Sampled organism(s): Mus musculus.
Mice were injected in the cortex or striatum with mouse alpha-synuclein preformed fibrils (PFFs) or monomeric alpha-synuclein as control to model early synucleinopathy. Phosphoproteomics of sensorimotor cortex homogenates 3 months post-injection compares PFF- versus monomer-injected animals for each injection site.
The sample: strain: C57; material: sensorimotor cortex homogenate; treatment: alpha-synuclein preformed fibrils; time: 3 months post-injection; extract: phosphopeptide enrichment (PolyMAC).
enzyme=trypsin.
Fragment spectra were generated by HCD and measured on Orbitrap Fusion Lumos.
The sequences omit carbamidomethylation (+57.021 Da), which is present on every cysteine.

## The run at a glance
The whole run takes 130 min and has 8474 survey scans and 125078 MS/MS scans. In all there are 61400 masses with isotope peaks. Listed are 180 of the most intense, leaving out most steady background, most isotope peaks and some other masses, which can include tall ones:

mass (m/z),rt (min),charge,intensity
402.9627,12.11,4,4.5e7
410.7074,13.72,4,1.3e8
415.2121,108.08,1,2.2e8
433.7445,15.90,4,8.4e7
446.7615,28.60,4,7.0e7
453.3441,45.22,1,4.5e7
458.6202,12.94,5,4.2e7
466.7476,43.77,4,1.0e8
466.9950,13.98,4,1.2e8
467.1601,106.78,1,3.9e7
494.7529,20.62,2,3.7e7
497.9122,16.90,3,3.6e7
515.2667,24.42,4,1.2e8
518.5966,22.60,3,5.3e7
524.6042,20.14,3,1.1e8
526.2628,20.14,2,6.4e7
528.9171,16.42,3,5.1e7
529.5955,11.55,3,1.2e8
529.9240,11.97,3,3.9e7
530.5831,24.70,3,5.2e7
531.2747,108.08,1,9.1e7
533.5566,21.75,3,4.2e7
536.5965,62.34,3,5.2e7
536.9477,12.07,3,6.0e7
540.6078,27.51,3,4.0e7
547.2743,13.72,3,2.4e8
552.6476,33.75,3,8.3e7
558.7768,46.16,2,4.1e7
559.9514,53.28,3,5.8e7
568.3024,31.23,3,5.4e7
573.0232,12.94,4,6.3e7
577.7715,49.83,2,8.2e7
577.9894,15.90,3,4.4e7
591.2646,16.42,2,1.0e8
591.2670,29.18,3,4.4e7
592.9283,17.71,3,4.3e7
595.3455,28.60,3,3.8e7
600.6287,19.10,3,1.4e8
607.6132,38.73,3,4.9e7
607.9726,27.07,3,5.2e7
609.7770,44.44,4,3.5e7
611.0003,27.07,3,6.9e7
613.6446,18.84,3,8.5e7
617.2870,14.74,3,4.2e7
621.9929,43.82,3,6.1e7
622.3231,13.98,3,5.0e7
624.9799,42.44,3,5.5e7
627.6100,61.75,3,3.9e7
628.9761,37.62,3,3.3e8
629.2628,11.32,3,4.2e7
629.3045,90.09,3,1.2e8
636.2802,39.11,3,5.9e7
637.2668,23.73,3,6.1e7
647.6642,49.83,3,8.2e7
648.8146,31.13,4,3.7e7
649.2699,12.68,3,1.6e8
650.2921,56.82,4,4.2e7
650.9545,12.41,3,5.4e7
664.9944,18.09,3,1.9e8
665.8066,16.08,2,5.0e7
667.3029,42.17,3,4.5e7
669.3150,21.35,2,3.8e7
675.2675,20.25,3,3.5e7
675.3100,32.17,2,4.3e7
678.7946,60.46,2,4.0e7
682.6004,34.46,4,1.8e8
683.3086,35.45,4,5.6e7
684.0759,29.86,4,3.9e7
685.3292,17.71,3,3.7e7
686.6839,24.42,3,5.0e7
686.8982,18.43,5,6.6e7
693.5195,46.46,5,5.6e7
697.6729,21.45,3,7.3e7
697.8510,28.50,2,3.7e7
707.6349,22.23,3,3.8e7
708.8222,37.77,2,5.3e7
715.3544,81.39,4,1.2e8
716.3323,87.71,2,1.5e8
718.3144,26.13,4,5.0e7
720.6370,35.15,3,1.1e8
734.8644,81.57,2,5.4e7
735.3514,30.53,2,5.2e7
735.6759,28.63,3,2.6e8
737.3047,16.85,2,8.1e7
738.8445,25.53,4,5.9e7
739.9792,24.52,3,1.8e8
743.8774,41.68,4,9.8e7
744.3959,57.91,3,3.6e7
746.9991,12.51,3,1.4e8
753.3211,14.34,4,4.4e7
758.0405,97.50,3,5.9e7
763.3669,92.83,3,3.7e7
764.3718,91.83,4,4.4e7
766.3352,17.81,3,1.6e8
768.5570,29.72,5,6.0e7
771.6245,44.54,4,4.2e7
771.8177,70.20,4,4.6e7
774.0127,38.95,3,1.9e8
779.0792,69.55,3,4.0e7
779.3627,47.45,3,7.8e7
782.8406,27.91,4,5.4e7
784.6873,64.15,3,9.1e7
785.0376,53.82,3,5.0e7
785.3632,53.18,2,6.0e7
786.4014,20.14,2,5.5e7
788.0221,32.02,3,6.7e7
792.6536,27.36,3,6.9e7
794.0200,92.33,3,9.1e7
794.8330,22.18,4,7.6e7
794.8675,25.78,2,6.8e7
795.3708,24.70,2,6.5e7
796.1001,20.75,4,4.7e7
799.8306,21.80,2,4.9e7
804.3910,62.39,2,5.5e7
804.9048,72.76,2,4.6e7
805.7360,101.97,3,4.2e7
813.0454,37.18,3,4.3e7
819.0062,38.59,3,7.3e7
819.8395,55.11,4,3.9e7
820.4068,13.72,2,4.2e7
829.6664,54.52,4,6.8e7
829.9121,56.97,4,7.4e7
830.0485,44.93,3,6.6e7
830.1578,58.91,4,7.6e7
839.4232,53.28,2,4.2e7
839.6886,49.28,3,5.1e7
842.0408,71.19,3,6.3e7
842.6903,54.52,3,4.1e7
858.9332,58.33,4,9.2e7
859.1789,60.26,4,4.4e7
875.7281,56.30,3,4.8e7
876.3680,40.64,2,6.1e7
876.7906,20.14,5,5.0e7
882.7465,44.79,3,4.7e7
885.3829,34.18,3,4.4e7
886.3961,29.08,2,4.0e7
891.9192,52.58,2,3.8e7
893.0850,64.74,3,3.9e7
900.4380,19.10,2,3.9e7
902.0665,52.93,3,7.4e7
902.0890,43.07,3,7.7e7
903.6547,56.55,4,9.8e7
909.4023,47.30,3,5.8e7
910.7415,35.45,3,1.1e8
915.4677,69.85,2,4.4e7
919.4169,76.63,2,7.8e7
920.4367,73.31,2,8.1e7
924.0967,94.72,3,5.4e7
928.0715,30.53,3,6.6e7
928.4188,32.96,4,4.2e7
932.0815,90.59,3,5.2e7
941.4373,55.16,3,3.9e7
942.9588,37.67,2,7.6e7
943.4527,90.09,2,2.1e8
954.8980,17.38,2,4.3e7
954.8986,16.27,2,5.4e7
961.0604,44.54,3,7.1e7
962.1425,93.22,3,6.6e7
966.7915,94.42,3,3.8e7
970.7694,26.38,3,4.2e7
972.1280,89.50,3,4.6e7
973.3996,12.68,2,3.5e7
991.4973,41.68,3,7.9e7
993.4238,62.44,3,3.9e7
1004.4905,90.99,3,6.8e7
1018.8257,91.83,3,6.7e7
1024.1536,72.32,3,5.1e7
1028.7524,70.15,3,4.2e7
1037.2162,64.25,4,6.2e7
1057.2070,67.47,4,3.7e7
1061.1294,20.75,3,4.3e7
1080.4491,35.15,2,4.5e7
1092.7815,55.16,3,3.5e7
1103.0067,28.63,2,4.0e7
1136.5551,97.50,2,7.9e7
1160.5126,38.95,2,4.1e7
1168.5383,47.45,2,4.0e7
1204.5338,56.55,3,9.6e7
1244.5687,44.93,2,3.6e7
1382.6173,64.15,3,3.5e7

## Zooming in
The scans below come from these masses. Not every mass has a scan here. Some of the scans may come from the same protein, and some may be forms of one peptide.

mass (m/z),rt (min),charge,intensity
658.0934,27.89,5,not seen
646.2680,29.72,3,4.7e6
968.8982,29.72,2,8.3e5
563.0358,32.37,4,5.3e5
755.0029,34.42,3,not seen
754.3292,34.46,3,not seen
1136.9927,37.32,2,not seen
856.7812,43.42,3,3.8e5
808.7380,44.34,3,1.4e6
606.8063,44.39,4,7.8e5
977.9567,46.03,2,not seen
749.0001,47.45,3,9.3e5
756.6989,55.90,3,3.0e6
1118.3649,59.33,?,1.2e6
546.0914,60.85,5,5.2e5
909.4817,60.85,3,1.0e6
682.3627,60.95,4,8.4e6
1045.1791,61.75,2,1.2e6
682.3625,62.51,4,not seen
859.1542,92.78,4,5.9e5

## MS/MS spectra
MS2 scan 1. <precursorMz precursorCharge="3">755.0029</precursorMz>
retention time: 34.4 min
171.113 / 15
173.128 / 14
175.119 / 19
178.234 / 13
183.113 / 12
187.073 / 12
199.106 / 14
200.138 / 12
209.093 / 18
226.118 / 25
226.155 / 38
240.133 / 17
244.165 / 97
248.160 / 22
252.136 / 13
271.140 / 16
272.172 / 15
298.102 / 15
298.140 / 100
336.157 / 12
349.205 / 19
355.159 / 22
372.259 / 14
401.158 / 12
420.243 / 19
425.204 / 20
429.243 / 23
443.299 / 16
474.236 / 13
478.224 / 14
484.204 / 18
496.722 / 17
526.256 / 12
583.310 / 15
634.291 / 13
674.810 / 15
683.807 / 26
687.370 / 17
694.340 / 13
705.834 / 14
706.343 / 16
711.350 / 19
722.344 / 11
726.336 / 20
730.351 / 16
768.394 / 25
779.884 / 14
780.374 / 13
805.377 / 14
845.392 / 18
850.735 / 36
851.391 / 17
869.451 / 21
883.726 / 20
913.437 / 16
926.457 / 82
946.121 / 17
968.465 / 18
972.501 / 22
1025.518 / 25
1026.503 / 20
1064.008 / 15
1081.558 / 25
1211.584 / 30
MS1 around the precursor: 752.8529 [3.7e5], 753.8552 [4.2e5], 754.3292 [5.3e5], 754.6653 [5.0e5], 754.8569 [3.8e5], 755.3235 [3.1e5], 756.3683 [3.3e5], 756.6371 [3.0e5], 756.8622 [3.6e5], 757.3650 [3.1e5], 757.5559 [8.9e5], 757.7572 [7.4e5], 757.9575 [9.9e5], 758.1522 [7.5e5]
Candidates, best first:
1. YTM(ox)S(ph)RSLDGEVGTGQYATTK isolated at M+2: doubtful
2. YT(ph)M(ox)SRSLDGEVGTGQYATTK isolated at M+2: doubtful
3. YTM(ox)SRS(ph)LDGEVGTGQYATTK isolated at M+2: doubtful
Same sequence; the site is what is uncertain.
Protein: a variant or close relative of Band 4.1-like protein 3 (Epb41l3, Q9WV92)
Identified fragments (best match):
171.113 / 15 ?
173.128 / 14 ?
175.119 / 19 ?
178.234 / 13 ?
183.113 / 12 ?
187.073 / 12 ?
199.106 / 14 ?
200.138 / 12 ?
209.093 / 18 ?
226.118 / 25 ?
226.155 / 38 ?
240.133 / 17 ?
244.165 / 97 ?
248.160 / 22 y2
252.136 / 13 ?
271.140 / 16 ?
272.172 / 15 ?
298.102 / 15 ?
298.140 / 100 ?
336.157 / 12 internal-YAT
349.205 / 19 y3
355.159 / 22 ?
372.259 / 14 ?
401.158 / 12 ?
420.243 / 19 y4
425.204 / 20 ?
429.243 / 23 ?
443.299 / 16 ?
474.236 / 13 ?
478.224 / 14 ?
484.204 / 18 ?
496.722 / 17 ?
526.256 / 12 ?
583.310 / 15 y5
634.291 / 13 ?
674.810 / 15 ?
683.807 / 26 ?
687.370 / 17 ?
694.340 / 13 y6-NH3
705.834 / 14 ?
706.343 / 16 ?
711.350 / 19 y14-H2O++
722.344 / 11 ?
726.336 / 20 ?
730.351 / 16 ?
768.394 / 25 y7
779.884 / 14 ?
780.374 / 13 ?
805.377 / 14 ?
845.392 / 18 ?
850.735 / 36 ?
851.391 / 17 ?
869.451 / 21 y8
883.726 / 20 ?
913.437 / 16 ?
926.457 / 82 y9
946.121 / 17 ?
968.465 / 18 ?
972.501 / 22 ?
1025.518 / 25 y10
1026.503 / 20 ?
1064.008 / 15 ?
1081.558 / 25 ?
1211.584 / 30 y12

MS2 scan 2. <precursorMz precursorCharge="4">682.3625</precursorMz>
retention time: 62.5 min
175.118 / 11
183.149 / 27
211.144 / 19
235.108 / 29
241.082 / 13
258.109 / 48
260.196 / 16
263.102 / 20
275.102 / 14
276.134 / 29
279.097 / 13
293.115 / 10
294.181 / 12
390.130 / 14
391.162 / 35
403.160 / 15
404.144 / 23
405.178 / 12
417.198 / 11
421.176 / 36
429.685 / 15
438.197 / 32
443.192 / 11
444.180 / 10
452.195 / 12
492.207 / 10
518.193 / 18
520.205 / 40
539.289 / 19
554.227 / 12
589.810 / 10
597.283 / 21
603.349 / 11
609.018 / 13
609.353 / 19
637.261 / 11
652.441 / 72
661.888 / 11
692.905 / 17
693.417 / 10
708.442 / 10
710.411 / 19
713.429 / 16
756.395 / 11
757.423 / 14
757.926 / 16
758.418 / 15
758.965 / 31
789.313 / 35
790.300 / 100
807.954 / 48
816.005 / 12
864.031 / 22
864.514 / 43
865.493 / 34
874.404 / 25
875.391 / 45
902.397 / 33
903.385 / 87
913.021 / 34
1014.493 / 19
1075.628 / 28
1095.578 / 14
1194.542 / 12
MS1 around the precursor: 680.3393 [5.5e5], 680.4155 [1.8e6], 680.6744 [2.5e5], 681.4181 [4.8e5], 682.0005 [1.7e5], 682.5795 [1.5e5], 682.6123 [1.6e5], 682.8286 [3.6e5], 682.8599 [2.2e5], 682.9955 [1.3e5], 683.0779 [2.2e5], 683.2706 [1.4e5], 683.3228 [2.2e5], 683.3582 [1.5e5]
Candidates, best first:
1. SSNRDDNLPLTEAVRPKT(ph)PPVVIK: fairly confident
Protein: Synapse-associated protein 1 (Syap1, Q9D5V6)
Identified fragments:
175.118 / 11 ?
183.149 / 27 ?
211.144 / 19 ?
235.108 / 29 ?
241.082 / 13 ?
258.109 / 48 ?
260.196 / 16 y2
263.102 / 20 ?
275.102 / 14 ?
276.134 / 29 ?
279.097 / 13 ?
293.115 / 10 ?
294.181 / 12 internal-PPV
390.130 / 14 ?
391.162 / 35 ?
403.160 / 15 ?
404.144 / 23 ?
405.178 / 12 ?
417.198 / 11 ?
421.176 / 36 ?
429.685 / 15 ?
438.197 / 32 ?
443.192 / 11 b8-NH3++
444.180 / 10 ?
452.195 / 12 ?
492.207 / 10 ?
518.193 / 18 ?
520.205 / 40 ?
539.289 / 19 ?
554.227 / 12 ?
589.810 / 10 ?
597.283 / 21 ?
603.349 / 11 ?
609.018 / 13 y16+++
609.353 / 19 y16+++ 13C
637.261 / 11 ?
652.441 / 72 y6
661.888 / 11 ?
692.905 / 17 y12++
693.417 / 10 ?
708.442 / 10 y13-H3PO4++
710.411 / 19 ?
713.429 / 16 ?
756.395 / 11 ?
757.423 / 14 y13++
757.926 / 16 y13++ 13C
758.418 / 15 ?
758.965 / 31 y14-H3PO4++
789.313 / 35 b7
790.300 / 100 ?
807.954 / 48 y14++
816.005 / 12 ?
864.031 / 22 y16-H3PO4++
864.514 / 43 ?
865.493 / 34 ?
874.404 / 25 a8
875.391 / 45 ?
902.397 / 33 b8
903.385 / 87 ?
913.021 / 34 y16++
1014.493 / 19 ?
1075.628 / 28 ?
1095.578 / 14 ?
1194.542 / 12 ?

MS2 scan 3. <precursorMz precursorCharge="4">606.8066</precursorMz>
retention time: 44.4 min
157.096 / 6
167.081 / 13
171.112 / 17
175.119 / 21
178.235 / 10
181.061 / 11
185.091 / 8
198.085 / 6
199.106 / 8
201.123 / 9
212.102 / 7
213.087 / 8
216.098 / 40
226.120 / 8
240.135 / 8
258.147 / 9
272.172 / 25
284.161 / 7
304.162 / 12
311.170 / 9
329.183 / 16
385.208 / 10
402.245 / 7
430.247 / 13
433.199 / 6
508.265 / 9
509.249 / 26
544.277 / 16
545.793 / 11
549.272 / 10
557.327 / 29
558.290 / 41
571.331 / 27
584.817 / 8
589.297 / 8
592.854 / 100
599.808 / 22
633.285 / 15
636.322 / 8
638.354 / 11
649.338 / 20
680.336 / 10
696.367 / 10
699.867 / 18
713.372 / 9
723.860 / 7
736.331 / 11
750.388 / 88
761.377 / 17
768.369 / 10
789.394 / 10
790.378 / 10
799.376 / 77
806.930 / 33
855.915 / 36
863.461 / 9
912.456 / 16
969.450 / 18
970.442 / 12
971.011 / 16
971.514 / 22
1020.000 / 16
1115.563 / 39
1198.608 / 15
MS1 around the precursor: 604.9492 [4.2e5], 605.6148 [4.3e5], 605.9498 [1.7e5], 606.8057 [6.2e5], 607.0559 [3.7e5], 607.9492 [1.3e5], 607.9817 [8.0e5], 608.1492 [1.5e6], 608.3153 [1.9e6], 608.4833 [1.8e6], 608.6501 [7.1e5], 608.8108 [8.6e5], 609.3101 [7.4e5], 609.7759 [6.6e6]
Candidates, best first:
1. GISQTNLITTVT(ph)PEKKAEEER: confident
Protein: Band 4.1-like protein 3 (Epb41l3, Q9WV92)
Identified fragments:
157.096 / 6 ?
167.081 / 13 ?
171.112 / 17 b2
175.119 / 21 y1
178.235 / 10 ?
181.061 / 11 ?
185.091 / 8 ?
198.085 / 6 internal-SQ-H2O
199.106 / 8 ?
201.123 / 9 internal-IS
212.102 / 7 ?
213.087 / 8 ?
216.098 / 40 internal-SQ
226.120 / 8 ?
240.135 / 8 b3-H2O
258.147 / 9 b3
272.172 / 25 ?
284.161 / 7 ?
304.162 / 12 y2
311.170 / 9 internal-ISQ-H2O
329.183 / 16 internal-ISQ
385.208 / 10 ?
402.245 / 7 ?
430.247 / 13 ?
433.199 / 6 y3
508.265 / 9 ?
509.249 / 26 ?
544.277 / 16 ?
545.793 / 11 ?
549.272 / 10 ?
557.327 / 29 ?
558.290 / 41 y9++
571.331 / 27 ?
584.817 / 8 ?
589.297 / 8 ?
592.854 / 100 ?
599.808 / 22 y10-H3PO4++
633.285 / 15 y5
636.322 / 8 ?
638.354 / 11 ?
649.338 / 20 y11-H3PO4++
680.336 / 10 y17+++
696.367 / 10 b7-H2O
699.867 / 18 y12-H3PO4++
713.372 / 9 ?
723.860 / 7 ?
736.331 / 11 ?
750.388 / 88 y13-H3PO4++
761.377 / 17 y6
768.369 / 10 ?
789.394 / 10 ?
790.378 / 10 y13-H2O++
799.376 / 77 y13++
806.930 / 33 y14-H3PO4++
855.915 / 36 y14++
863.461 / 9 y15-H3PO4++
912.456 / 16 y15++
969.450 / 18 ?
970.442 / 12 ?
971.011 / 16 y17-H3PO4++
971.514 / 22 y17-H3PO4++ 13C
1020.000 / 16 y17++
1115.563 / 39 y9
1198.608 / 15 y10-H3PO4

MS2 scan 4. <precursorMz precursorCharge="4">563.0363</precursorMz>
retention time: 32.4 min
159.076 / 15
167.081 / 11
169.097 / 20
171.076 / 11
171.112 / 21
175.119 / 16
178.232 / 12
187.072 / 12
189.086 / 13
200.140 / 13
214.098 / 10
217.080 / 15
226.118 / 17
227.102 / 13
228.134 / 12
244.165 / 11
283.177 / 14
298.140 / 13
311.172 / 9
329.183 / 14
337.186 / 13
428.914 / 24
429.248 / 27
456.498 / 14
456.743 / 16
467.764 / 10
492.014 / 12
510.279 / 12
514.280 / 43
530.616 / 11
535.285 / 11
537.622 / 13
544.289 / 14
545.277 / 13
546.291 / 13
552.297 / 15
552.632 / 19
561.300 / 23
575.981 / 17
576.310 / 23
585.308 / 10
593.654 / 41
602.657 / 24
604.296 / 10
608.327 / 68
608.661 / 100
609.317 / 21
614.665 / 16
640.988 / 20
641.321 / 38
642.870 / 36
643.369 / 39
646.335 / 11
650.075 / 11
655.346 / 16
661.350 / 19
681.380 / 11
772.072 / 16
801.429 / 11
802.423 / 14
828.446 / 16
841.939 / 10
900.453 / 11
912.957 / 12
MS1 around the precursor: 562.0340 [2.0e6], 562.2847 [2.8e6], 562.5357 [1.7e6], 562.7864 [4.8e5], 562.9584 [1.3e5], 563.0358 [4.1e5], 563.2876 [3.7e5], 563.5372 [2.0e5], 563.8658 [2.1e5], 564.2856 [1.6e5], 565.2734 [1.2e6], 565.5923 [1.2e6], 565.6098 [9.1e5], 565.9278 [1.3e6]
Candidates, best first:
1. GLGTPAEATS(ph)PPRPRPGPTGPR: leaning
2. GLGTPAEAT(ph)SPPRPRPGPTGPR: doubtful
Same sequence; the site is what is uncertain.
Protein: Glutamate receptor ionotropic, kainate 5 (Grik5, Q61626)
Identified fragments (best match):
159.076 / 15 ?
167.081 / 11 ?
169.097 / 20 ?
171.076 / 11 ?
171.112 / 21 b2
175.119 / 16 y1
178.232 / 12 ?
187.072 / 12 ?
189.086 / 13 ?
200.140 / 13 a3
214.098 / 10 ?
217.080 / 15 ?
226.118 / 17 ?
227.102 / 13 ?
228.134 / 12 b3
244.165 / 11 ?
283.177 / 14 ?
298.140 / 13 ?
311.172 / 9 b4-H2O
329.183 / 14 b4
337.186 / 13 ?
428.914 / 24 y12+++
429.248 / 27 y12+++ 13C
456.498 / 14 ?
456.743 / 16 ?
467.764 / 10 y9++
492.014 / 12 ?
510.279 / 12 ?
514.280 / 43 ?
530.616 / 11 ?
535.285 / 11 ?
537.622 / 13 ?
544.289 / 14 ?
545.277 / 13 ?
546.291 / 13 ?
552.297 / 15 ?
552.632 / 19 ?
561.300 / 23 ?
575.981 / 17 ?
576.310 / 23 ?
585.308 / 10 ?
593.654 / 41 ?
602.657 / 24 ?
604.296 / 10 ?
608.327 / 68 ?
608.661 / 100 ?
609.317 / 21 b13-H3PO4++
614.665 / 16 ?
640.988 / 20 b19+++
641.321 / 38 b19+++ 13C
642.870 / 36 y12++
643.369 / 39 y12++ 13C
646.335 / 11 ?
650.075 / 11 ?
655.346 / 16 ?
661.350 / 19 ?
681.380 / 11 y7
772.072 / 16 ?
801.429 / 11 ?
802.423 / 14 ?
828.446 / 16 ?
841.939 / 10 ?
900.453 / 11 ?
912.957 / 12 ?

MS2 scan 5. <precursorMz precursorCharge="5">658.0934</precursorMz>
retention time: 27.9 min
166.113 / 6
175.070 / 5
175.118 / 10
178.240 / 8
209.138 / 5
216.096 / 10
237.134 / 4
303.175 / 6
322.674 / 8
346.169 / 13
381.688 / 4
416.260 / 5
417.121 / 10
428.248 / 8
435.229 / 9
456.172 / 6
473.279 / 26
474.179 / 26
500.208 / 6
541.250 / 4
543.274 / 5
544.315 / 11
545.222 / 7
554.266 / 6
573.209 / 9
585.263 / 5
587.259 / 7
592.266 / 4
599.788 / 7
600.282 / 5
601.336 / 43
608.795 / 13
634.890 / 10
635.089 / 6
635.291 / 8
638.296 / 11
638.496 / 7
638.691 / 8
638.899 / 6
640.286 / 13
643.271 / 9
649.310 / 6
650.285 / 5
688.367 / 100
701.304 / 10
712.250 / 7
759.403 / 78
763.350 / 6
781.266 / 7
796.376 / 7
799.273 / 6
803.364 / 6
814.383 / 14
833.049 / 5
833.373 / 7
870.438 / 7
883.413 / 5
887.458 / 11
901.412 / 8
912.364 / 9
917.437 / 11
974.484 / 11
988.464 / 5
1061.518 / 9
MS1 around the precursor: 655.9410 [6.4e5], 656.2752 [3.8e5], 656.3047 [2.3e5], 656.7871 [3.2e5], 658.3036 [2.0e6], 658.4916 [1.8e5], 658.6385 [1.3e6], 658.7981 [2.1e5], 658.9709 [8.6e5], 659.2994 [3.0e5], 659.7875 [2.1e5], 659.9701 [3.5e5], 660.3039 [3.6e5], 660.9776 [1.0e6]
Candidates, best first:
1. HVMSVHAS(ph)GDASHTARDEVDAAESTPTDRR isolated at M+1: doubtful
2. HVMSVHASGDASHTARDEVDAAEST(ph)PTDRR isolated at M+1: doubtful
3. HVMSVHASGDAS(ph)HTARDEVDAAESTPTDRR isolated at M+1: doubtful
4. HVMSVHASGDASHTARDEVDAAES(ph)TPTDRR isolated at M+1: doubtful
Same sequence; the site is what is uncertain.
Protein: Band 4.1-like protein 3 (Epb41l3, Q9WV92), if the peptide is right
Identified fragments (best match):
166.113 / 6 y2++
175.070 / 5 ?
175.118 / 10 y1
178.240 / 8 ?
209.138 / 5 a2
216.096 / 10 ?
237.134 / 4 b2
303.175 / 6 ?
322.674 / 8 y5++
346.169 / 13 b6++
381.688 / 4 b7++
416.260 / 5 ?
417.121 / 10 ?
428.248 / 8 ?
435.229 / 9 ?
456.172 / 6 ?
473.279 / 26 ?
474.179 / 26 ?
500.208 / 6 ?
541.250 / 4 ?
543.274 / 5 y10-H2O++
544.315 / 11 ?
545.222 / 7 ?
554.266 / 6 b5
573.209 / 9 ?
585.263 / 5 ?
587.259 / 7 ?
592.266 / 4 ?
599.788 / 7 ?
600.282 / 5 ?
601.336 / 43 ?
608.795 / 13 ?
634.890 / 10 ?
635.089 / 6 ?
635.291 / 8 ?
638.296 / 11 prec-H3PO4^5
638.496 / 7 prec-H3PO4^5 13C
638.691 / 8 prec-H3PO4^5 13C2
638.899 / 6 ?
640.286 / 13 ?
643.271 / 9 ?
649.310 / 6 ?
650.285 / 5 ?
688.367 / 100 ?
701.304 / 10 ?
712.250 / 7 ?
759.403 / 78 ?
763.350 / 6 ?
781.266 / 7 ?
796.376 / 7 ?
799.273 / 6 ?
803.364 / 6 ?
814.383 / 14 ?
833.049 / 5 ?
833.373 / 7 ?
870.438 / 7 ?
883.413 / 5 ?
887.458 / 11 ?
901.412 / 8 ?
912.364 / 9 ?
917.437 / 11 ?
974.484 / 11 ?
988.464 / 5 ?
1061.518 / 9 ?

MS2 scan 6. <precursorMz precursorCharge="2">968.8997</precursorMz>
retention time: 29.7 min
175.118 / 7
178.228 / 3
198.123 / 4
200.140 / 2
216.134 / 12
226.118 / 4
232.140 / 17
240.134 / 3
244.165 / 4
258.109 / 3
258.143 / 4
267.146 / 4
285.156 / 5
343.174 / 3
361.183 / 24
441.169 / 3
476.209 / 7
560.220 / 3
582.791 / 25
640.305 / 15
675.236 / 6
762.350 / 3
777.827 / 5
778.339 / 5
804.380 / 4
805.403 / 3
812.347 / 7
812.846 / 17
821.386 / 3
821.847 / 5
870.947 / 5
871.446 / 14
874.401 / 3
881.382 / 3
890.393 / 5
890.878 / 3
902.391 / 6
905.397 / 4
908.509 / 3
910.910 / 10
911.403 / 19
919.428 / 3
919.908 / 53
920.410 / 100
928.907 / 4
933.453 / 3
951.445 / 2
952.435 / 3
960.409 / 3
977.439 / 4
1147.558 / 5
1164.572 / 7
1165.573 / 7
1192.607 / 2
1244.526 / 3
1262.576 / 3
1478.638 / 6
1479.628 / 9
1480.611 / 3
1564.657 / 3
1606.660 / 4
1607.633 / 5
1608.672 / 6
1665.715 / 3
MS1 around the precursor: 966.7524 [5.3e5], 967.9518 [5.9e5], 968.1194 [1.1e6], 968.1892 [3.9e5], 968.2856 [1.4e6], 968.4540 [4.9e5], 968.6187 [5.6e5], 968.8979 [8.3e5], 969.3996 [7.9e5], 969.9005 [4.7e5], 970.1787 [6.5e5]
Candidates, best first:
1. SKS(ph)CDDGLNTFRDEGR: confident
Protein: Rho GTPase-activating protein 23 (Arhgap23, Q69ZH9)
Identified fragments:
175.118 / 7 y1
178.228 / 3 ?
198.123 / 4 b2-H2O
200.140 / 2 ?
216.134 / 12 b2
226.118 / 4 ?
232.140 / 17 y2
240.134 / 3 ?
244.165 / 4 ?
258.109 / 3 ?
258.143 / 4 ?
267.146 / 4 ?
285.156 / 5 b3-H3PO4
343.174 / 3 y3-H2O
361.183 / 24 y3
441.169 / 3 ?
476.209 / 7 y4
560.220 / 3 b5-H3PO4
582.791 / 25 y10++
640.305 / 15 y11++
675.236 / 6 b6-H3PO4
762.350 / 3 y6-NH3
777.827 / 5 y13++
778.339 / 5 ?
804.380 / 4 ?
805.403 / 3 ?
812.347 / 7 y14-H3PO4++
812.846 / 17 ?
821.386 / 3 ?
821.847 / 5 ?
870.947 / 5 ?
871.446 / 14 ?
874.401 / 3 ?
881.382 / 3 ?
890.393 / 5 ?
890.878 / 3 ?
902.391 / 6 ?
905.397 / 4 ?
908.509 / 3 ?
910.910 / 10 ?
911.403 / 19 ?
919.428 / 3 ?
919.908 / 53 prec-H3PO4++
920.410 / 100 prec-H3PO4++ 13C
928.907 / 4 ?
933.453 / 3 ?
951.445 / 2 ?
952.435 / 3 ?
960.409 / 3 ?
977.439 / 4 y8-NH3
1147.558 / 5 y10-NH3
1164.572 / 7 y10
1165.573 / 7 y10 13C
1192.607 / 2 ?
1244.526 / 3 ?
1262.576 / 3 y11-NH3
1478.638 / 6 b13-H3PO4
1479.628 / 9 ?
1480.611 / 3 ?
1564.657 / 3 ?
1606.660 / 4 ?
1607.633 / 5 ?
1608.672 / 6 ?
1665.715 / 3 ?

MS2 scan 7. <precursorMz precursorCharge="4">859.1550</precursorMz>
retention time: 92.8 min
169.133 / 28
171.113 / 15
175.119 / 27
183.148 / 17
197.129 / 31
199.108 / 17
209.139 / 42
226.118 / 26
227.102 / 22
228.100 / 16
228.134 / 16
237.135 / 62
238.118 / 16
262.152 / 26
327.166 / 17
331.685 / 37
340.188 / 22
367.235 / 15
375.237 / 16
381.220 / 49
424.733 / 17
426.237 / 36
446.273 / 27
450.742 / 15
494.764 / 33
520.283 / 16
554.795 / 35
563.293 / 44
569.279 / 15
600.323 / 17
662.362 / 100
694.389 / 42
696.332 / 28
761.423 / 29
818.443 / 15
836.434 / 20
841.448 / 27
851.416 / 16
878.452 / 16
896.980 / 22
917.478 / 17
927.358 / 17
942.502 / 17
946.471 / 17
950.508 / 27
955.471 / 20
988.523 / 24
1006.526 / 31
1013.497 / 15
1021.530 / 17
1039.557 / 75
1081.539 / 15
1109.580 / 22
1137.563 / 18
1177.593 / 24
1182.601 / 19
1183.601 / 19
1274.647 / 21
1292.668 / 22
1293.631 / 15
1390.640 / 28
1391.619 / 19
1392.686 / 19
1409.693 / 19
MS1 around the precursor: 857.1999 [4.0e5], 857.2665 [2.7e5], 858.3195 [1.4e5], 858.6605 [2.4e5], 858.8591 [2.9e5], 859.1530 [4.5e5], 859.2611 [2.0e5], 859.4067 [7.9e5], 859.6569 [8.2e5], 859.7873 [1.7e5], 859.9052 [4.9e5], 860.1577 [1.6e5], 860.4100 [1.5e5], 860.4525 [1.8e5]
Candidates, best first:
1. HVPASAVVSSAMNSAPVLGTS(ph)PSS(ph)PTFTFALSR: leaning
2. HVPASAVVSSAMNS(ph)APVLGTSPSS(ph)PTFTFALSR: doubtful
3. HVPASAVVSSAMNSAPVLGT(ph)SPSS(ph)PTFTFALSR: doubtful
Same sequence; the site is what is uncertain.
Protein: Rho GTPase-activating protein 23 (Arhgap23, Q69ZH9)
Identified fragments (best match):
169.133 / 28 internal-VP-CO
171.113 / 15 internal-AV
175.119 / 27 y1
183.148 / 17 ?
197.129 / 31 internal-VP
199.108 / 17 internal-PT
209.139 / 42 a2
226.118 / 26 ?
227.102 / 22 ?
228.100 / 16 ?
228.134 / 16 ?
237.135 / 62 b2
238.118 / 16 ?
262.152 / 26 y2
327.166 / 17 internal-PASA
331.685 / 37 b7++
340.188 / 22 ?
367.235 / 15 internal-PVLG
375.237 / 16 y3
381.220 / 49 b8++
424.733 / 17 b9++
426.237 / 36 internal-PASAV
446.273 / 27 y4
450.742 / 15 ?
494.764 / 33 b11-H2O++
520.283 / 16 y9++
554.795 / 35 y10-H3PO4++
563.293 / 44 b6
569.279 / 15 b12++
600.323 / 17 ?
662.362 / 100 b7
694.389 / 42 y6
696.332 / 28 b15-H2O++
761.423 / 29 b8
818.443 / 15 ?
836.434 / 20 ?
841.448 / 27 y7
851.416 / 16 ?
878.452 / 16 ?
896.980 / 22 ?
917.478 / 17 b10-H2O
927.358 / 17 ?
942.502 / 17 y8
946.471 / 17 ?
950.508 / 27 ?
955.471 / 20 ?
988.523 / 24 b11-H2O
1006.526 / 31 b11
1013.497 / 15 ?
1021.530 / 17 y9-H2O
1039.557 / 75 y9
1081.539 / 15 ?
1109.580 / 22 a12
1137.563 / 18 b12
1177.593 / 24 ?
1182.601 / 19 ?
1183.601 / 19 ?
1274.647 / 21 ?
1292.668 / 22 y12-H3PO4
1293.631 / 15 ?
1390.640 / 28 y12
1391.619 / 19 ?
1392.686 / 19 ?
1409.693 / 19 b15

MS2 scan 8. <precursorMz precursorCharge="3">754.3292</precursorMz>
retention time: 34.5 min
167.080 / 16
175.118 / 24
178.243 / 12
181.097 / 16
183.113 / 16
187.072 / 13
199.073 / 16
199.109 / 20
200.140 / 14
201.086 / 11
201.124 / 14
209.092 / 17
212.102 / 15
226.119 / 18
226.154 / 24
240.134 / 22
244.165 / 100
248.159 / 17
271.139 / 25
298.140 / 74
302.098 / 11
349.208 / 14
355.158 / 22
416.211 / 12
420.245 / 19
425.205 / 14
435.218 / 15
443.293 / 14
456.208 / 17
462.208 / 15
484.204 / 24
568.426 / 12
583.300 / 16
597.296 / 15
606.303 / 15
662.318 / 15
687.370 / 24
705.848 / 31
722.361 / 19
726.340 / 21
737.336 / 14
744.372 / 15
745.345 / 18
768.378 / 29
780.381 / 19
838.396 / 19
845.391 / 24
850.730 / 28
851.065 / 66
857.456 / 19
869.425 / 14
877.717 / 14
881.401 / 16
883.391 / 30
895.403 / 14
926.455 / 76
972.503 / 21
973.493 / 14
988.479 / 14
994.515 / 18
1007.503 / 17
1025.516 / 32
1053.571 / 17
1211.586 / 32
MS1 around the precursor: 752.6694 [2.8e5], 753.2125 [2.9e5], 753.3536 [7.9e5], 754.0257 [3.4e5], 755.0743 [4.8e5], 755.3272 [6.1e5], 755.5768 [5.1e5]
Candidates, best first:
1. YTM(ox)S(ph)RSLDGEVGTGQYATTK: doubtful
2. YTM(ox)SRS(ph)LDGEVGTGQYATTK: doubtful
3. YT(ph)M(ox)SRSLDGEVGTGQYATTK: doubtful
Same sequence; the site is what is uncertain.
Protein: a variant or close relative of Band 4.1-like protein 3 (Epb41l3, Q9WV92)
Identified fragments (best match):
167.080 / 16 ?
175.118 / 24 ?
178.243 / 12 ?
181.097 / 16 ?
183.113 / 16 ?
187.072 / 13 ?
199.073 / 16 ?
199.109 / 20 ?
200.140 / 14 ?
201.086 / 11 ?
201.124 / 14 ?
209.092 / 17 ?
212.102 / 15 ?
226.119 / 18 ?
226.154 / 24 ?
240.134 / 22 ?
244.165 / 100 ?
248.159 / 17 y2
271.139 / 25 ?
298.140 / 74 ?
302.098 / 11 internal-DGE
349.208 / 14 y3
355.158 / 22 ?
416.211 / 12 ?
420.245 / 19 y4
425.205 / 14 ?
435.218 / 15 y8++
443.293 / 14 ?
456.208 / 17 ?
462.208 / 15 ?
484.204 / 24 ?
568.426 / 12 ?
583.300 / 16 y5
597.296 / 15 y12-H2O++
606.303 / 15 y12++
662.318 / 15 ?
687.370 / 24 ?
705.848 / 31 ?
722.361 / 19 ?
726.340 / 21 ?
737.336 / 14 ?
744.372 / 15 ?
745.345 / 18 ?
768.378 / 29 y7
780.381 / 19 ?
838.396 / 19 ?
845.391 / 24 ?
850.730 / 28 ?
851.065 / 66 ?
857.456 / 19 ?
869.425 / 14 y8
877.717 / 14 ?
881.401 / 16 ?
883.391 / 30 ?
895.403 / 14 ?
926.455 / 76 y9
972.503 / 21 ?
973.493 / 14 ?
988.479 / 14 ?
994.515 / 18 ?
1007.503 / 17 y10-H2O
1025.516 / 32 y10
1053.571 / 17 ?
1211.586 / 32 y12

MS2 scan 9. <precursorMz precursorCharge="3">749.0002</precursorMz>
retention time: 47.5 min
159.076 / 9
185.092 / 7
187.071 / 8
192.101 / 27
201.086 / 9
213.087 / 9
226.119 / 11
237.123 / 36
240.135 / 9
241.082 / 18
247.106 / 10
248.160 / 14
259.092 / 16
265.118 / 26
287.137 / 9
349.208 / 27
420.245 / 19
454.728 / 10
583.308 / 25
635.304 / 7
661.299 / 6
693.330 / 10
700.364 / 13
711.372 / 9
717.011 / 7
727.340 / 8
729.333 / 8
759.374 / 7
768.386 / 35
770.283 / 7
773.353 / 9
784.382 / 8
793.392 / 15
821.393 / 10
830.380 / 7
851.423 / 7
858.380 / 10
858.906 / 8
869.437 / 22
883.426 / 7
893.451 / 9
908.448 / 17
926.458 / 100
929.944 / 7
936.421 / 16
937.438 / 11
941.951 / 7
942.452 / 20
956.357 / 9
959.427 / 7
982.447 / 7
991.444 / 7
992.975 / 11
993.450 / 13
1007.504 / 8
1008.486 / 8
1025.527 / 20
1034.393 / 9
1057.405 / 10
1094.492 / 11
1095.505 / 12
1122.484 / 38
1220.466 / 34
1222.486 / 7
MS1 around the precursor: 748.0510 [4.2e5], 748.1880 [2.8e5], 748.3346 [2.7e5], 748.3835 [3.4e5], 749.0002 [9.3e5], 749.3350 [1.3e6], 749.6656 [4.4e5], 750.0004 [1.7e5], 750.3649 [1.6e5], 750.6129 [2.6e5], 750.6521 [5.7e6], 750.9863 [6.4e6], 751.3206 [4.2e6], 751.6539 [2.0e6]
Candidates, best first:
1. YTMSRS(ph)LDGEVGTGQYATTK: tentative
2. YTMS(ph)RSLDGEVGTGQYATTK: tentative
Same sequence; the site is what is uncertain.
Protein: a variant or close relative of Band 4.1-like protein 3 (Epb41l3, Q9WV92)
Identified fragments (best match):
159.076 / 9 internal-GT
185.092 / 7 ?
187.071 / 8 internal-GE
192.101 / 27 ?
201.086 / 9 ?
213.087 / 9 ?
226.119 / 11 ?
237.123 / 36 a2
240.135 / 9 ?
241.082 / 18 ?
247.106 / 10 b2-H2O
248.160 / 14 y2
259.092 / 16 ?
265.118 / 26 b2
287.137 / 9 internal-TGQ
349.208 / 27 y3
420.245 / 19 y4
454.728 / 10 y9-H2O++
583.308 / 25 y5
635.304 / 7 ?
661.299 / 6 ?
693.330 / 10 ?
700.364 / 13 ?
711.372 / 9 y6
717.011 / 7 ?
727.340 / 8 ?
729.333 / 8 ?
759.374 / 7 ?
768.386 / 35 y7
770.283 / 7 ?
773.353 / 9 ?
784.382 / 8 ?
793.392 / 15 ?
821.393 / 10 b7-H3PO4
830.380 / 7 ?
851.423 / 7 y8-H2O
858.380 / 10 ?
858.906 / 8 ?
869.437 / 22 y8
883.426 / 7 ?
893.451 / 9 ?
908.448 / 17 y9-H2O
926.458 / 100 y9
929.944 / 7 ?
936.421 / 16 b8-H3PO4
937.438 / 11 ?
941.951 / 7 y18-H3PO4++
942.452 / 20 ?
956.357 / 9 ?
959.427 / 7 ?
982.447 / 7 ?
991.444 / 7 ?
992.975 / 11 ?
993.450 / 13 b9-H3PO4
1007.504 / 8 y10-H2O
1008.486 / 8 ?
1025.527 / 20 y10
1034.393 / 9 b8
1057.405 / 10 ?
1094.492 / 11 ?
1095.505 / 12 ?
1122.484 / 38 b10-H3PO4
1220.466 / 34 b10
1222.486 / 7 ?

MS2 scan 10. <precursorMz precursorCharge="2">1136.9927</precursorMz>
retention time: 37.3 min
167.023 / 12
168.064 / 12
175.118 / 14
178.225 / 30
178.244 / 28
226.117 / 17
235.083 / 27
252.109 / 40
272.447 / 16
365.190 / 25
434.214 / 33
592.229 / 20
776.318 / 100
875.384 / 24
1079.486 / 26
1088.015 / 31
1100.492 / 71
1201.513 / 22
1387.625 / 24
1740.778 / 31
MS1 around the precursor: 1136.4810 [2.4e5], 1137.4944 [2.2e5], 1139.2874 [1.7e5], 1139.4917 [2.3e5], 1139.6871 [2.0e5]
Candidates, best first:
1. NHLS(ph)PQEGGATPQVPSPCCR isolated at M+1: fairly confident
2. NHLSPQEGGAT(ph)PQVPSPCCR isolated at M+1: doubtful
Same sequence; the site is what is uncertain.
Protein: Sentrin-specific protease 3 (Senp3, Q9EP97)
Identified fragments (best match):
167.023 / 12 ?
168.064 / 12 ?
175.118 / 14 y1
178.225 / 30 ?
178.244 / 28 ?
226.117 / 17 internal-PQ
235.083 / 27 b2-NH3
252.109 / 40 b2
272.447 / 16 ?
365.190 / 25 b3
434.214 / 33 b4-H3PO4
592.229 / 20 y4
776.318 / 100 y6
875.384 / 24 y7
1079.486 / 26 ?
1088.015 / 31 ?
1100.492 / 71 y9
1201.513 / 22 ?
1387.625 / 24 ?
1740.778 / 31 y16

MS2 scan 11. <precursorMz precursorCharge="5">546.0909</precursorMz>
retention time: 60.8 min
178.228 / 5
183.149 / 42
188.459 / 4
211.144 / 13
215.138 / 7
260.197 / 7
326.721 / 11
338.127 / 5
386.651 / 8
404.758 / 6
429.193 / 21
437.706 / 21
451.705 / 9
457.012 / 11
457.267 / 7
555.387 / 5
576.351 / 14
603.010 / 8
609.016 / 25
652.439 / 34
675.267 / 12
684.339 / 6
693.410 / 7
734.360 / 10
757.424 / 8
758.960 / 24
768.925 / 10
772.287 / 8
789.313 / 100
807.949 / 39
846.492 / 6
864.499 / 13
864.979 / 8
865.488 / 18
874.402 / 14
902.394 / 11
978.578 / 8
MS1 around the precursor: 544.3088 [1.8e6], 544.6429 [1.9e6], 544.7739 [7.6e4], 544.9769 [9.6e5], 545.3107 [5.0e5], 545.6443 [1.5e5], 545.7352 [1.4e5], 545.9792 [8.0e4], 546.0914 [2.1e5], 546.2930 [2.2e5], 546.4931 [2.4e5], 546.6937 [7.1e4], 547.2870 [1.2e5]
Same neutral mass as scan 2, in a different charge state, but 2 min earlier. The peaks in common include scan 2's b7, b8, y2, y6, y13++, y14++ and y16+++.
Candidates, best first:
1. SSNRDDNLPLTEAVRPKT(ph)PPVVIK: fairly confident
Protein: Synapse-associated protein 1 (Syap1, Q9D5V6)
Identified fragments:
178.228 / 5 ?
183.149 / 42 internal-LP-CO
188.459 / 4 ?
211.144 / 13 internal-LP
215.138 / 7 internal-LT
260.197 / 7 y2
326.721 / 11 y6++
338.127 / 5 ?
386.651 / 8 b7-NH3++
404.758 / 6 ?
429.193 / 21 ?
437.706 / 21 ?
451.705 / 9 b8++
457.012 / 11 ?
457.267 / 7 ?
555.387 / 5 y5
576.351 / 14 ?
603.010 / 8 ?
609.016 / 25 y16+++
652.439 / 34 y6
675.267 / 12 b6
684.339 / 6 ?
693.410 / 7 ?
734.360 / 10 ?
757.424 / 8 y13++
758.960 / 24 y14-H3PO4++
768.925 / 10 ?
772.287 / 8 b7-NH3
789.313 / 100 b7
807.949 / 39 y14++
846.492 / 6 ?
864.499 / 13 y15++
864.979 / 8 ?
865.488 / 18 ?
874.402 / 14 a8
902.394 / 11 b8
978.578 / 8 ?

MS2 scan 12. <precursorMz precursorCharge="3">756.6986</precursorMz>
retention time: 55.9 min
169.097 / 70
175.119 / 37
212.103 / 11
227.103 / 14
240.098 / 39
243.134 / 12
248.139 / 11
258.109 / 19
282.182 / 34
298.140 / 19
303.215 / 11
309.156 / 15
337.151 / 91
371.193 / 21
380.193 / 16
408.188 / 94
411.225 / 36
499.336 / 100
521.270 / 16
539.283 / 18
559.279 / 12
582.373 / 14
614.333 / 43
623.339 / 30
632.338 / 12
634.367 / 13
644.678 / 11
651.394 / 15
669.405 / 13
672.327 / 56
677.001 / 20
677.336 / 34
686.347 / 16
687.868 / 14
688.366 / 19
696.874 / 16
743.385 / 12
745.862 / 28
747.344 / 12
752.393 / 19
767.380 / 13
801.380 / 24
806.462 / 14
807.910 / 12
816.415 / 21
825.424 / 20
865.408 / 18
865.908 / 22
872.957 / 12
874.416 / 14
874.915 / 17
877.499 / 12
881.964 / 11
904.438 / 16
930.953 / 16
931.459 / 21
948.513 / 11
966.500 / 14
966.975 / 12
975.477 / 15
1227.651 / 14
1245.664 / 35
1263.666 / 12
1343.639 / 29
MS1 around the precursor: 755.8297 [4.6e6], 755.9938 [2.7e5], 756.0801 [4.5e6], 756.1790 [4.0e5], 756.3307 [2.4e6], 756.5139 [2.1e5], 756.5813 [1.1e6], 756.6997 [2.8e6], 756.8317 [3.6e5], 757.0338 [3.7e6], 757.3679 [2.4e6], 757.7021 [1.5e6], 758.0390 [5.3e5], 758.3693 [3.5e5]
Candidates, best first:
1. (pyro)-QQPALEQFPEAAAHST(ph)PVKR: fairly confident
Protein: Band 4.1-like protein 3 (Epb41l3, Q9WV92)
Identified fragments:
169.097 / 70 internal-PA
175.119 / 37 y1
212.103 / 11 a2
227.103 / 14 internal-PE
240.098 / 39 b2
243.134 / 12 internal-LE
248.139 / 11 ?
258.109 / 19 internal-EQ
282.182 / 34 internal-PAL
298.140 / 19 internal-PEA
303.215 / 11 y2
309.156 / 15 a3
337.151 / 91 b3
371.193 / 21 internal-LEQ
380.193 / 16 a4
408.188 / 94 b4
411.225 / 36 internal-PALE
499.336 / 100 y4
521.270 / 16 b5
539.283 / 18 internal-PALEQ
559.279 / 12 y10++
582.373 / 14 y5-H3PO4
614.333 / 43 ?
623.339 / 30 y12-H3PO4++
632.338 / 12 ?
634.367 / 13 ?
644.678 / 11 ?
651.394 / 15 ?
669.405 / 13 y6-H3PO4
672.327 / 56 y12++
677.001 / 20 y18+++
677.336 / 34 y18+++ 13C
686.347 / 16 internal-PALEQF
687.868 / 14 ?
688.366 / 19 ?
696.874 / 16 y13-H3PO4++
743.385 / 12 ?
745.862 / 28 y13++
747.344 / 12 ?
752.393 / 19 ?
767.380 / 13 y6
801.380 / 24 y14-NH3++
806.462 / 14 y7-H3PO4
807.910 / 12 ?
816.415 / 21 ?
825.424 / 20 y15-H3PO4++
865.408 / 18 y15-H2O++
865.908 / 22 y15-H2O++ 13C
872.957 / 12 ?
874.416 / 14 y15++
874.915 / 17 y15++ 13C
877.499 / 12 y8-H3PO4
881.964 / 11 y16-H3PO4++
904.438 / 16 y7
930.953 / 16 y16++
931.459 / 21 y16++ 13C
948.513 / 11 ?
966.500 / 14 ?
966.975 / 12 ?
975.477 / 15 y8
1227.651 / 14 ?
1245.664 / 35 y12-H3PO4
1263.666 / 12 ?
1343.639 / 29 y12

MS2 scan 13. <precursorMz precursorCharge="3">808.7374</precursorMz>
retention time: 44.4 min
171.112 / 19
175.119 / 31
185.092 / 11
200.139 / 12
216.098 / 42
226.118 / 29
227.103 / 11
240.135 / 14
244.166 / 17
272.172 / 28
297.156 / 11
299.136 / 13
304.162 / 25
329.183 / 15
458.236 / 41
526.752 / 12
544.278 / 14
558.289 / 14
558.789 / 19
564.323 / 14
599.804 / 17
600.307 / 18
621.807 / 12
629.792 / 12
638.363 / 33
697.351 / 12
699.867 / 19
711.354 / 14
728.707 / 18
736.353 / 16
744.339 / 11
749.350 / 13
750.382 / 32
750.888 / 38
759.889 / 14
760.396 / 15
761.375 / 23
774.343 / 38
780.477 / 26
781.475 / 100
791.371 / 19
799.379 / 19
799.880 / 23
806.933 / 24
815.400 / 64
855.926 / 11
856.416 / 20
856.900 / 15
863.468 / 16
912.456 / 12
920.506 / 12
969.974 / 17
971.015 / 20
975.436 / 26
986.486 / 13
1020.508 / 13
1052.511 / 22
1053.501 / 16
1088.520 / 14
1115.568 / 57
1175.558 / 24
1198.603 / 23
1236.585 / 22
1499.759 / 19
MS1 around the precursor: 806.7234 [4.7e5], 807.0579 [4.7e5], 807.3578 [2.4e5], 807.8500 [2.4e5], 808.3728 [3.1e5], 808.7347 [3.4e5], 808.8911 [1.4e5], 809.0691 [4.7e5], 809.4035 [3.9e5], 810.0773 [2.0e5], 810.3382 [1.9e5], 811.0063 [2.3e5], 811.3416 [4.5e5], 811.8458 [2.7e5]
Same neutral mass as scan 3, in a different charge state and at about the same time. Shared peaks include scan 3's y1, y2, y6, y9, y9++, y13++, y14++ and y15++.
Candidates, best first:
1. GISQTNLITTVT(ph)PEKKAEEER: confident
Protein: Band 4.1-like protein 3 (Epb41l3, Q9WV92)
Identified fragments:
171.112 / 19 b2
175.119 / 31 y1
185.092 / 11 ?
200.139 / 12 ?
216.098 / 42 ?
226.118 / 29 ?
227.103 / 11 ?
240.135 / 14 b3-H2O
244.166 / 17 ?
272.172 / 28 ?
297.156 / 11 ?
299.136 / 13 ?
304.162 / 25 y2
329.183 / 15 internal-ISQ
458.236 / 41 ?
526.752 / 12 ?
544.278 / 14 ?
558.289 / 14 y9++
558.789 / 19 y9++ 13C
564.323 / 14 ?
599.804 / 17 y10-H3PO4++
600.307 / 18 y10-H3PO4++ 13C
621.807 / 12 ?
629.792 / 12 ?
638.363 / 33 ?
697.351 / 12 b7-NH3
699.867 / 19 y12-H3PO4++
711.354 / 14 ?
728.707 / 18 ?
736.353 / 16 ?
744.339 / 11 y6-NH3
749.350 / 13 ?
750.382 / 32 y13-H3PO4++
750.888 / 38 y13-H3PO4++ 13C
759.889 / 14 ?
760.396 / 15 ?
761.375 / 23 y6
774.343 / 38 ?
780.477 / 26 ?
781.475 / 100 ?
791.371 / 19 ?
799.379 / 19 y13++
799.880 / 23 y13++ 13C
806.933 / 24 y14-H3PO4++
815.400 / 64 ?
855.926 / 11 y14++
856.416 / 20 ?
856.900 / 15 ?
863.468 / 16 y15-H3PO4++
912.456 / 12 y15++
920.506 / 12 y16-H3PO4++
969.974 / 17 ?
971.015 / 20 y17-H3PO4++
975.436 / 26 ?
986.486 / 13 ?
1020.508 / 13 ?
1052.511 / 22 b19-NH3++
1053.501 / 16 ?
1088.520 / 14 ?
1115.568 / 57 y9
1175.558 / 24 y20-NH3++
1198.603 / 23 y10-H3PO4
1236.585 / 22 ?
1499.759 / 19 y13-H3PO4

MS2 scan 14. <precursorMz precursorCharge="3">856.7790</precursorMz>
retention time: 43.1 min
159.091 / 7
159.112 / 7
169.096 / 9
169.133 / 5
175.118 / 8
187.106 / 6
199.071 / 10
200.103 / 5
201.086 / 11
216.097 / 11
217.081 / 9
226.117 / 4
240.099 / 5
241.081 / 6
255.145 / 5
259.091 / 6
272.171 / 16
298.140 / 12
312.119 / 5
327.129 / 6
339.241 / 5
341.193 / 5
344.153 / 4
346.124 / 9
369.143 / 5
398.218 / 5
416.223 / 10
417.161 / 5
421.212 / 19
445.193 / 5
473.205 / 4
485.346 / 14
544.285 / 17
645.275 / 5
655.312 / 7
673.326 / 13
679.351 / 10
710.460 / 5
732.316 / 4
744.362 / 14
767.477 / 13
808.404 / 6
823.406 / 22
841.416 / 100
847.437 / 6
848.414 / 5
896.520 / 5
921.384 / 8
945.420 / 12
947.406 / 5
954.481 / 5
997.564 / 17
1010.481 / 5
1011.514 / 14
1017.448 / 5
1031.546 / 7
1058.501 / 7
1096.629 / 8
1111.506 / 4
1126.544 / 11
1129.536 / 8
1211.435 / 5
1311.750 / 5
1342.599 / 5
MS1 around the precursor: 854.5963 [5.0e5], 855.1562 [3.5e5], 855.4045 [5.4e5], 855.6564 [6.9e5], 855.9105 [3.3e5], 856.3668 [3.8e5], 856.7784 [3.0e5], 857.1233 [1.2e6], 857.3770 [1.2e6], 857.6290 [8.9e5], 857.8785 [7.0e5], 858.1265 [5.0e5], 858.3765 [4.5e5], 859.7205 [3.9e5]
Candidates, best first:
1. SPRPTS(ph)APAIAQSQVTEGPGAPIKK: tentative
2. SPRPT(ph)SAPAIAQSQVTEGPGAPIKK: doubtful
3. S(ph)PRPTSAPAIAQSQVTEGPGAPIKK: doubtful
Same sequence; the site is what is uncertain.
Protein: Protein 4.1 (Epb41, P48193)
Identified fragments (best match):
159.091 / 7 ?
159.112 / 7 ?
169.096 / 9 ?
169.133 / 5 ?
175.118 / 8 ?
187.106 / 6 ?
199.071 / 10 ?
200.103 / 5 ?
201.086 / 11 ?
216.097 / 11 ?
217.081 / 9 ?
226.117 / 4 internal-PGA
240.099 / 5 ?
241.081 / 6 ?
255.145 / 5 ?
259.091 / 6 ?
272.171 / 16 ?
298.140 / 12 ?
312.119 / 5 ?
327.129 / 6 ?
339.241 / 5 internal-PIK
341.193 / 5 b3
344.153 / 4 internal-QSQ
346.124 / 9 ?
369.143 / 5 ?
398.218 / 5 ?
416.223 / 10 ?
417.161 / 5 ?
421.212 / 19 b4-NH3
445.193 / 5 ?
473.205 / 4 b9++
485.346 / 14 y4
544.285 / 17 ?
645.275 / 5 ?
655.312 / 7 ?
673.326 / 13 ?
679.351 / 10 b7-H3PO4
710.460 / 5 y7
732.316 / 4 ?
744.362 / 14 ?
767.477 / 13 y8
808.404 / 6 ?
823.406 / 22 ?
841.416 / 100 ?
847.437 / 6 b9-H3PO4
848.414 / 5 ?
896.520 / 5 y9
921.384 / 8 ?
945.420 / 12 b9
947.406 / 5 ?
954.481 / 5 ?
997.564 / 17 y10
1010.481 / 5 ?
1011.514 / 14 ?
1017.448 / 5 ?
1031.546 / 7 b11-H3PO4
1058.501 / 7 b10
1096.629 / 8 y11
1111.506 / 4 ?
1126.544 / 11 ?
1129.536 / 8 b11
1211.435 / 5 ?
1311.750 / 5 ?
1342.599 / 5 ?

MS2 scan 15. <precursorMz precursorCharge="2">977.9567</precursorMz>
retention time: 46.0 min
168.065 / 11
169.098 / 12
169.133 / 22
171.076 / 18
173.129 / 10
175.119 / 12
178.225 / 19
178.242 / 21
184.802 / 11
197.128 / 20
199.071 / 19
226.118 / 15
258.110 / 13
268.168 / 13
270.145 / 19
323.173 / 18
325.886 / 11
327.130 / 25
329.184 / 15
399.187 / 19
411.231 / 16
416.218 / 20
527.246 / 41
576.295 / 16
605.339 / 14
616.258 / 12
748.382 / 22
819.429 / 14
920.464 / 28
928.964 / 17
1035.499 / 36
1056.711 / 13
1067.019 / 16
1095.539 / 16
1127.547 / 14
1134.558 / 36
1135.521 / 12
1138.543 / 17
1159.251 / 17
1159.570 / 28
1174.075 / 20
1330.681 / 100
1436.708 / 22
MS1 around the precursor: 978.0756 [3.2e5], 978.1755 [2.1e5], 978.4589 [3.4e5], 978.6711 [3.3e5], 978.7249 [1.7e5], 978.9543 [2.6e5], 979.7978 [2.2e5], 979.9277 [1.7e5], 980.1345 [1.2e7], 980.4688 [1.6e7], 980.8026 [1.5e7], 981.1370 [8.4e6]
Candidates, best first:
1. S(ph)LSEQPVVDTATATEQAK: tentative
2. SLS(ph)EQPVVDTATATEQAK: doubtful
Same sequence; the site is what is uncertain.
Protein: Negative elongation factor E (Nelfe, P19426)
Identified fragments (best match):
168.065 / 11 ?
169.098 / 12 ?
169.133 / 22 internal-PV-CO
171.076 / 18 ?
173.129 / 10 ?
175.119 / 12 ?
178.225 / 19 ?
178.242 / 21 ?
184.802 / 11 ?
197.128 / 20 internal-PV
199.071 / 19 ?
226.118 / 15 internal-QP
258.110 / 13 internal-EQ
268.168 / 13 ?
270.145 / 19 b3-H3PO4
323.173 / 18 ?
325.886 / 11 ?
327.130 / 25 ?
329.184 / 15 y3-NH3
399.187 / 19 b4-H3PO4
411.231 / 16 ?
416.218 / 20 ?
527.246 / 41 b5-H3PO4
576.295 / 16 y5
605.339 / 14 ?
616.258 / 12 ?
748.382 / 22 y7
819.429 / 14 y8
920.464 / 28 y9
928.964 / 17 prec-H3PO4++
1035.499 / 36 y10
1056.711 / 13 ?
1067.019 / 16 ?
1095.539 / 16 ?
1127.547 / 14 ?
1134.558 / 36 y11
1135.521 / 12 ?
1138.543 / 17 ?
1159.251 / 17 ?
1159.570 / 28 ?
1174.075 / 20 ?
1330.681 / 100 y13
1436.708 / 22 ?

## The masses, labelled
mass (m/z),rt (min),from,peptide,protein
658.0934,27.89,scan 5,HVMSVHAS(ph)GDASHTARDEVDAAESTPTDRR isolated at M+1 (only a guess),"Epb41l3, if the peptide is right"
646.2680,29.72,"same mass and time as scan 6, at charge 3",SKS(ph)CDDGLNTFRDEGR,Arhgap23
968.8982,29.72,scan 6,SKS(ph)CDDGLNTFRDEGR,Arhgap23
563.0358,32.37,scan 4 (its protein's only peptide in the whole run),GLGTPAEATS(ph)PPRPRPGPTGPR (site uncertain),Grik5 (rests on one peptide)
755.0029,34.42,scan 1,YTM(ox)S(ph)RSLDGEVGTGQYATTK isolated at M+2 (site uncertain),a variant or close relative of Epb41l3
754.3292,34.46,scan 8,YTM(ox)S(ph)RSLDGEVGTGQYATTK (site uncertain),a variant or close relative of Epb41l3
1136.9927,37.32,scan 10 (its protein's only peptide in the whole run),NHLS(ph)PQEGGATPQVPSPCCR isolated at M+1 (site uncertain),Senp3 (rests on one peptide)
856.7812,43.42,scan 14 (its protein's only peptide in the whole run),SPRPTS(ph)APAIAQSQVTEGPGAPIKK (site uncertain),Epb41 (rests on one peptide)
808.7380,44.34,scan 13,GISQTNLITTVT(ph)PEKKAEEER,Epb41l3
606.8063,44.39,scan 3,GISQTNLITTVT(ph)PEKKAEEER,Epb41l3
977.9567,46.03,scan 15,S(ph)LSEQPVVDTATATEQAK (site uncertain),Nelfe
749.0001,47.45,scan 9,YTMSRS(ph)LDGEVGTGQYATTK (site uncertain),a variant or close relative of Epb41l3
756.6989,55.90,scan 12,(pyro)-QQPALEQFPEAAAHST(ph)PVKR,Epb41l3
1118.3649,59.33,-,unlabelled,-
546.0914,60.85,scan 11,SSNRDDNLPLTEAVRPKT(ph)PPVVIK,Syap1
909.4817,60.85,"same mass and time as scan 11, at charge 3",SSNRDDNLPLTEAVRPKT(ph)PPVVIK,Syap1
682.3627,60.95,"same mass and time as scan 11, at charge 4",SSNRDDNLPLTEAVRPKT(ph)PPVVIK,Syap1
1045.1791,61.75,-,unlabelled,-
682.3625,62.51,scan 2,SSNRDDNLPLTEAVRPKT(ph)PPVVIK,Syap1
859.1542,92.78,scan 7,HVPASAVVSSAMNSAPVLGTS(ph)PSS(ph)PTFTFALSR (site uncertain),Arhgap23

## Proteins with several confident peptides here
- Scans 1, 3, 8, 9, 12 and 13: 3 peptides of Band 4.1-like protein 3 (Epb41l3, Q9WV92) or of its close relatives. Scan 5 may belong here too.
- Scans 6 and 7: 2 peptides of Rho GTPase-activating protein 23 (Arhgap23, Q69ZH9). These scans cover residues 559-591 and 617-632 of its 1483 residues.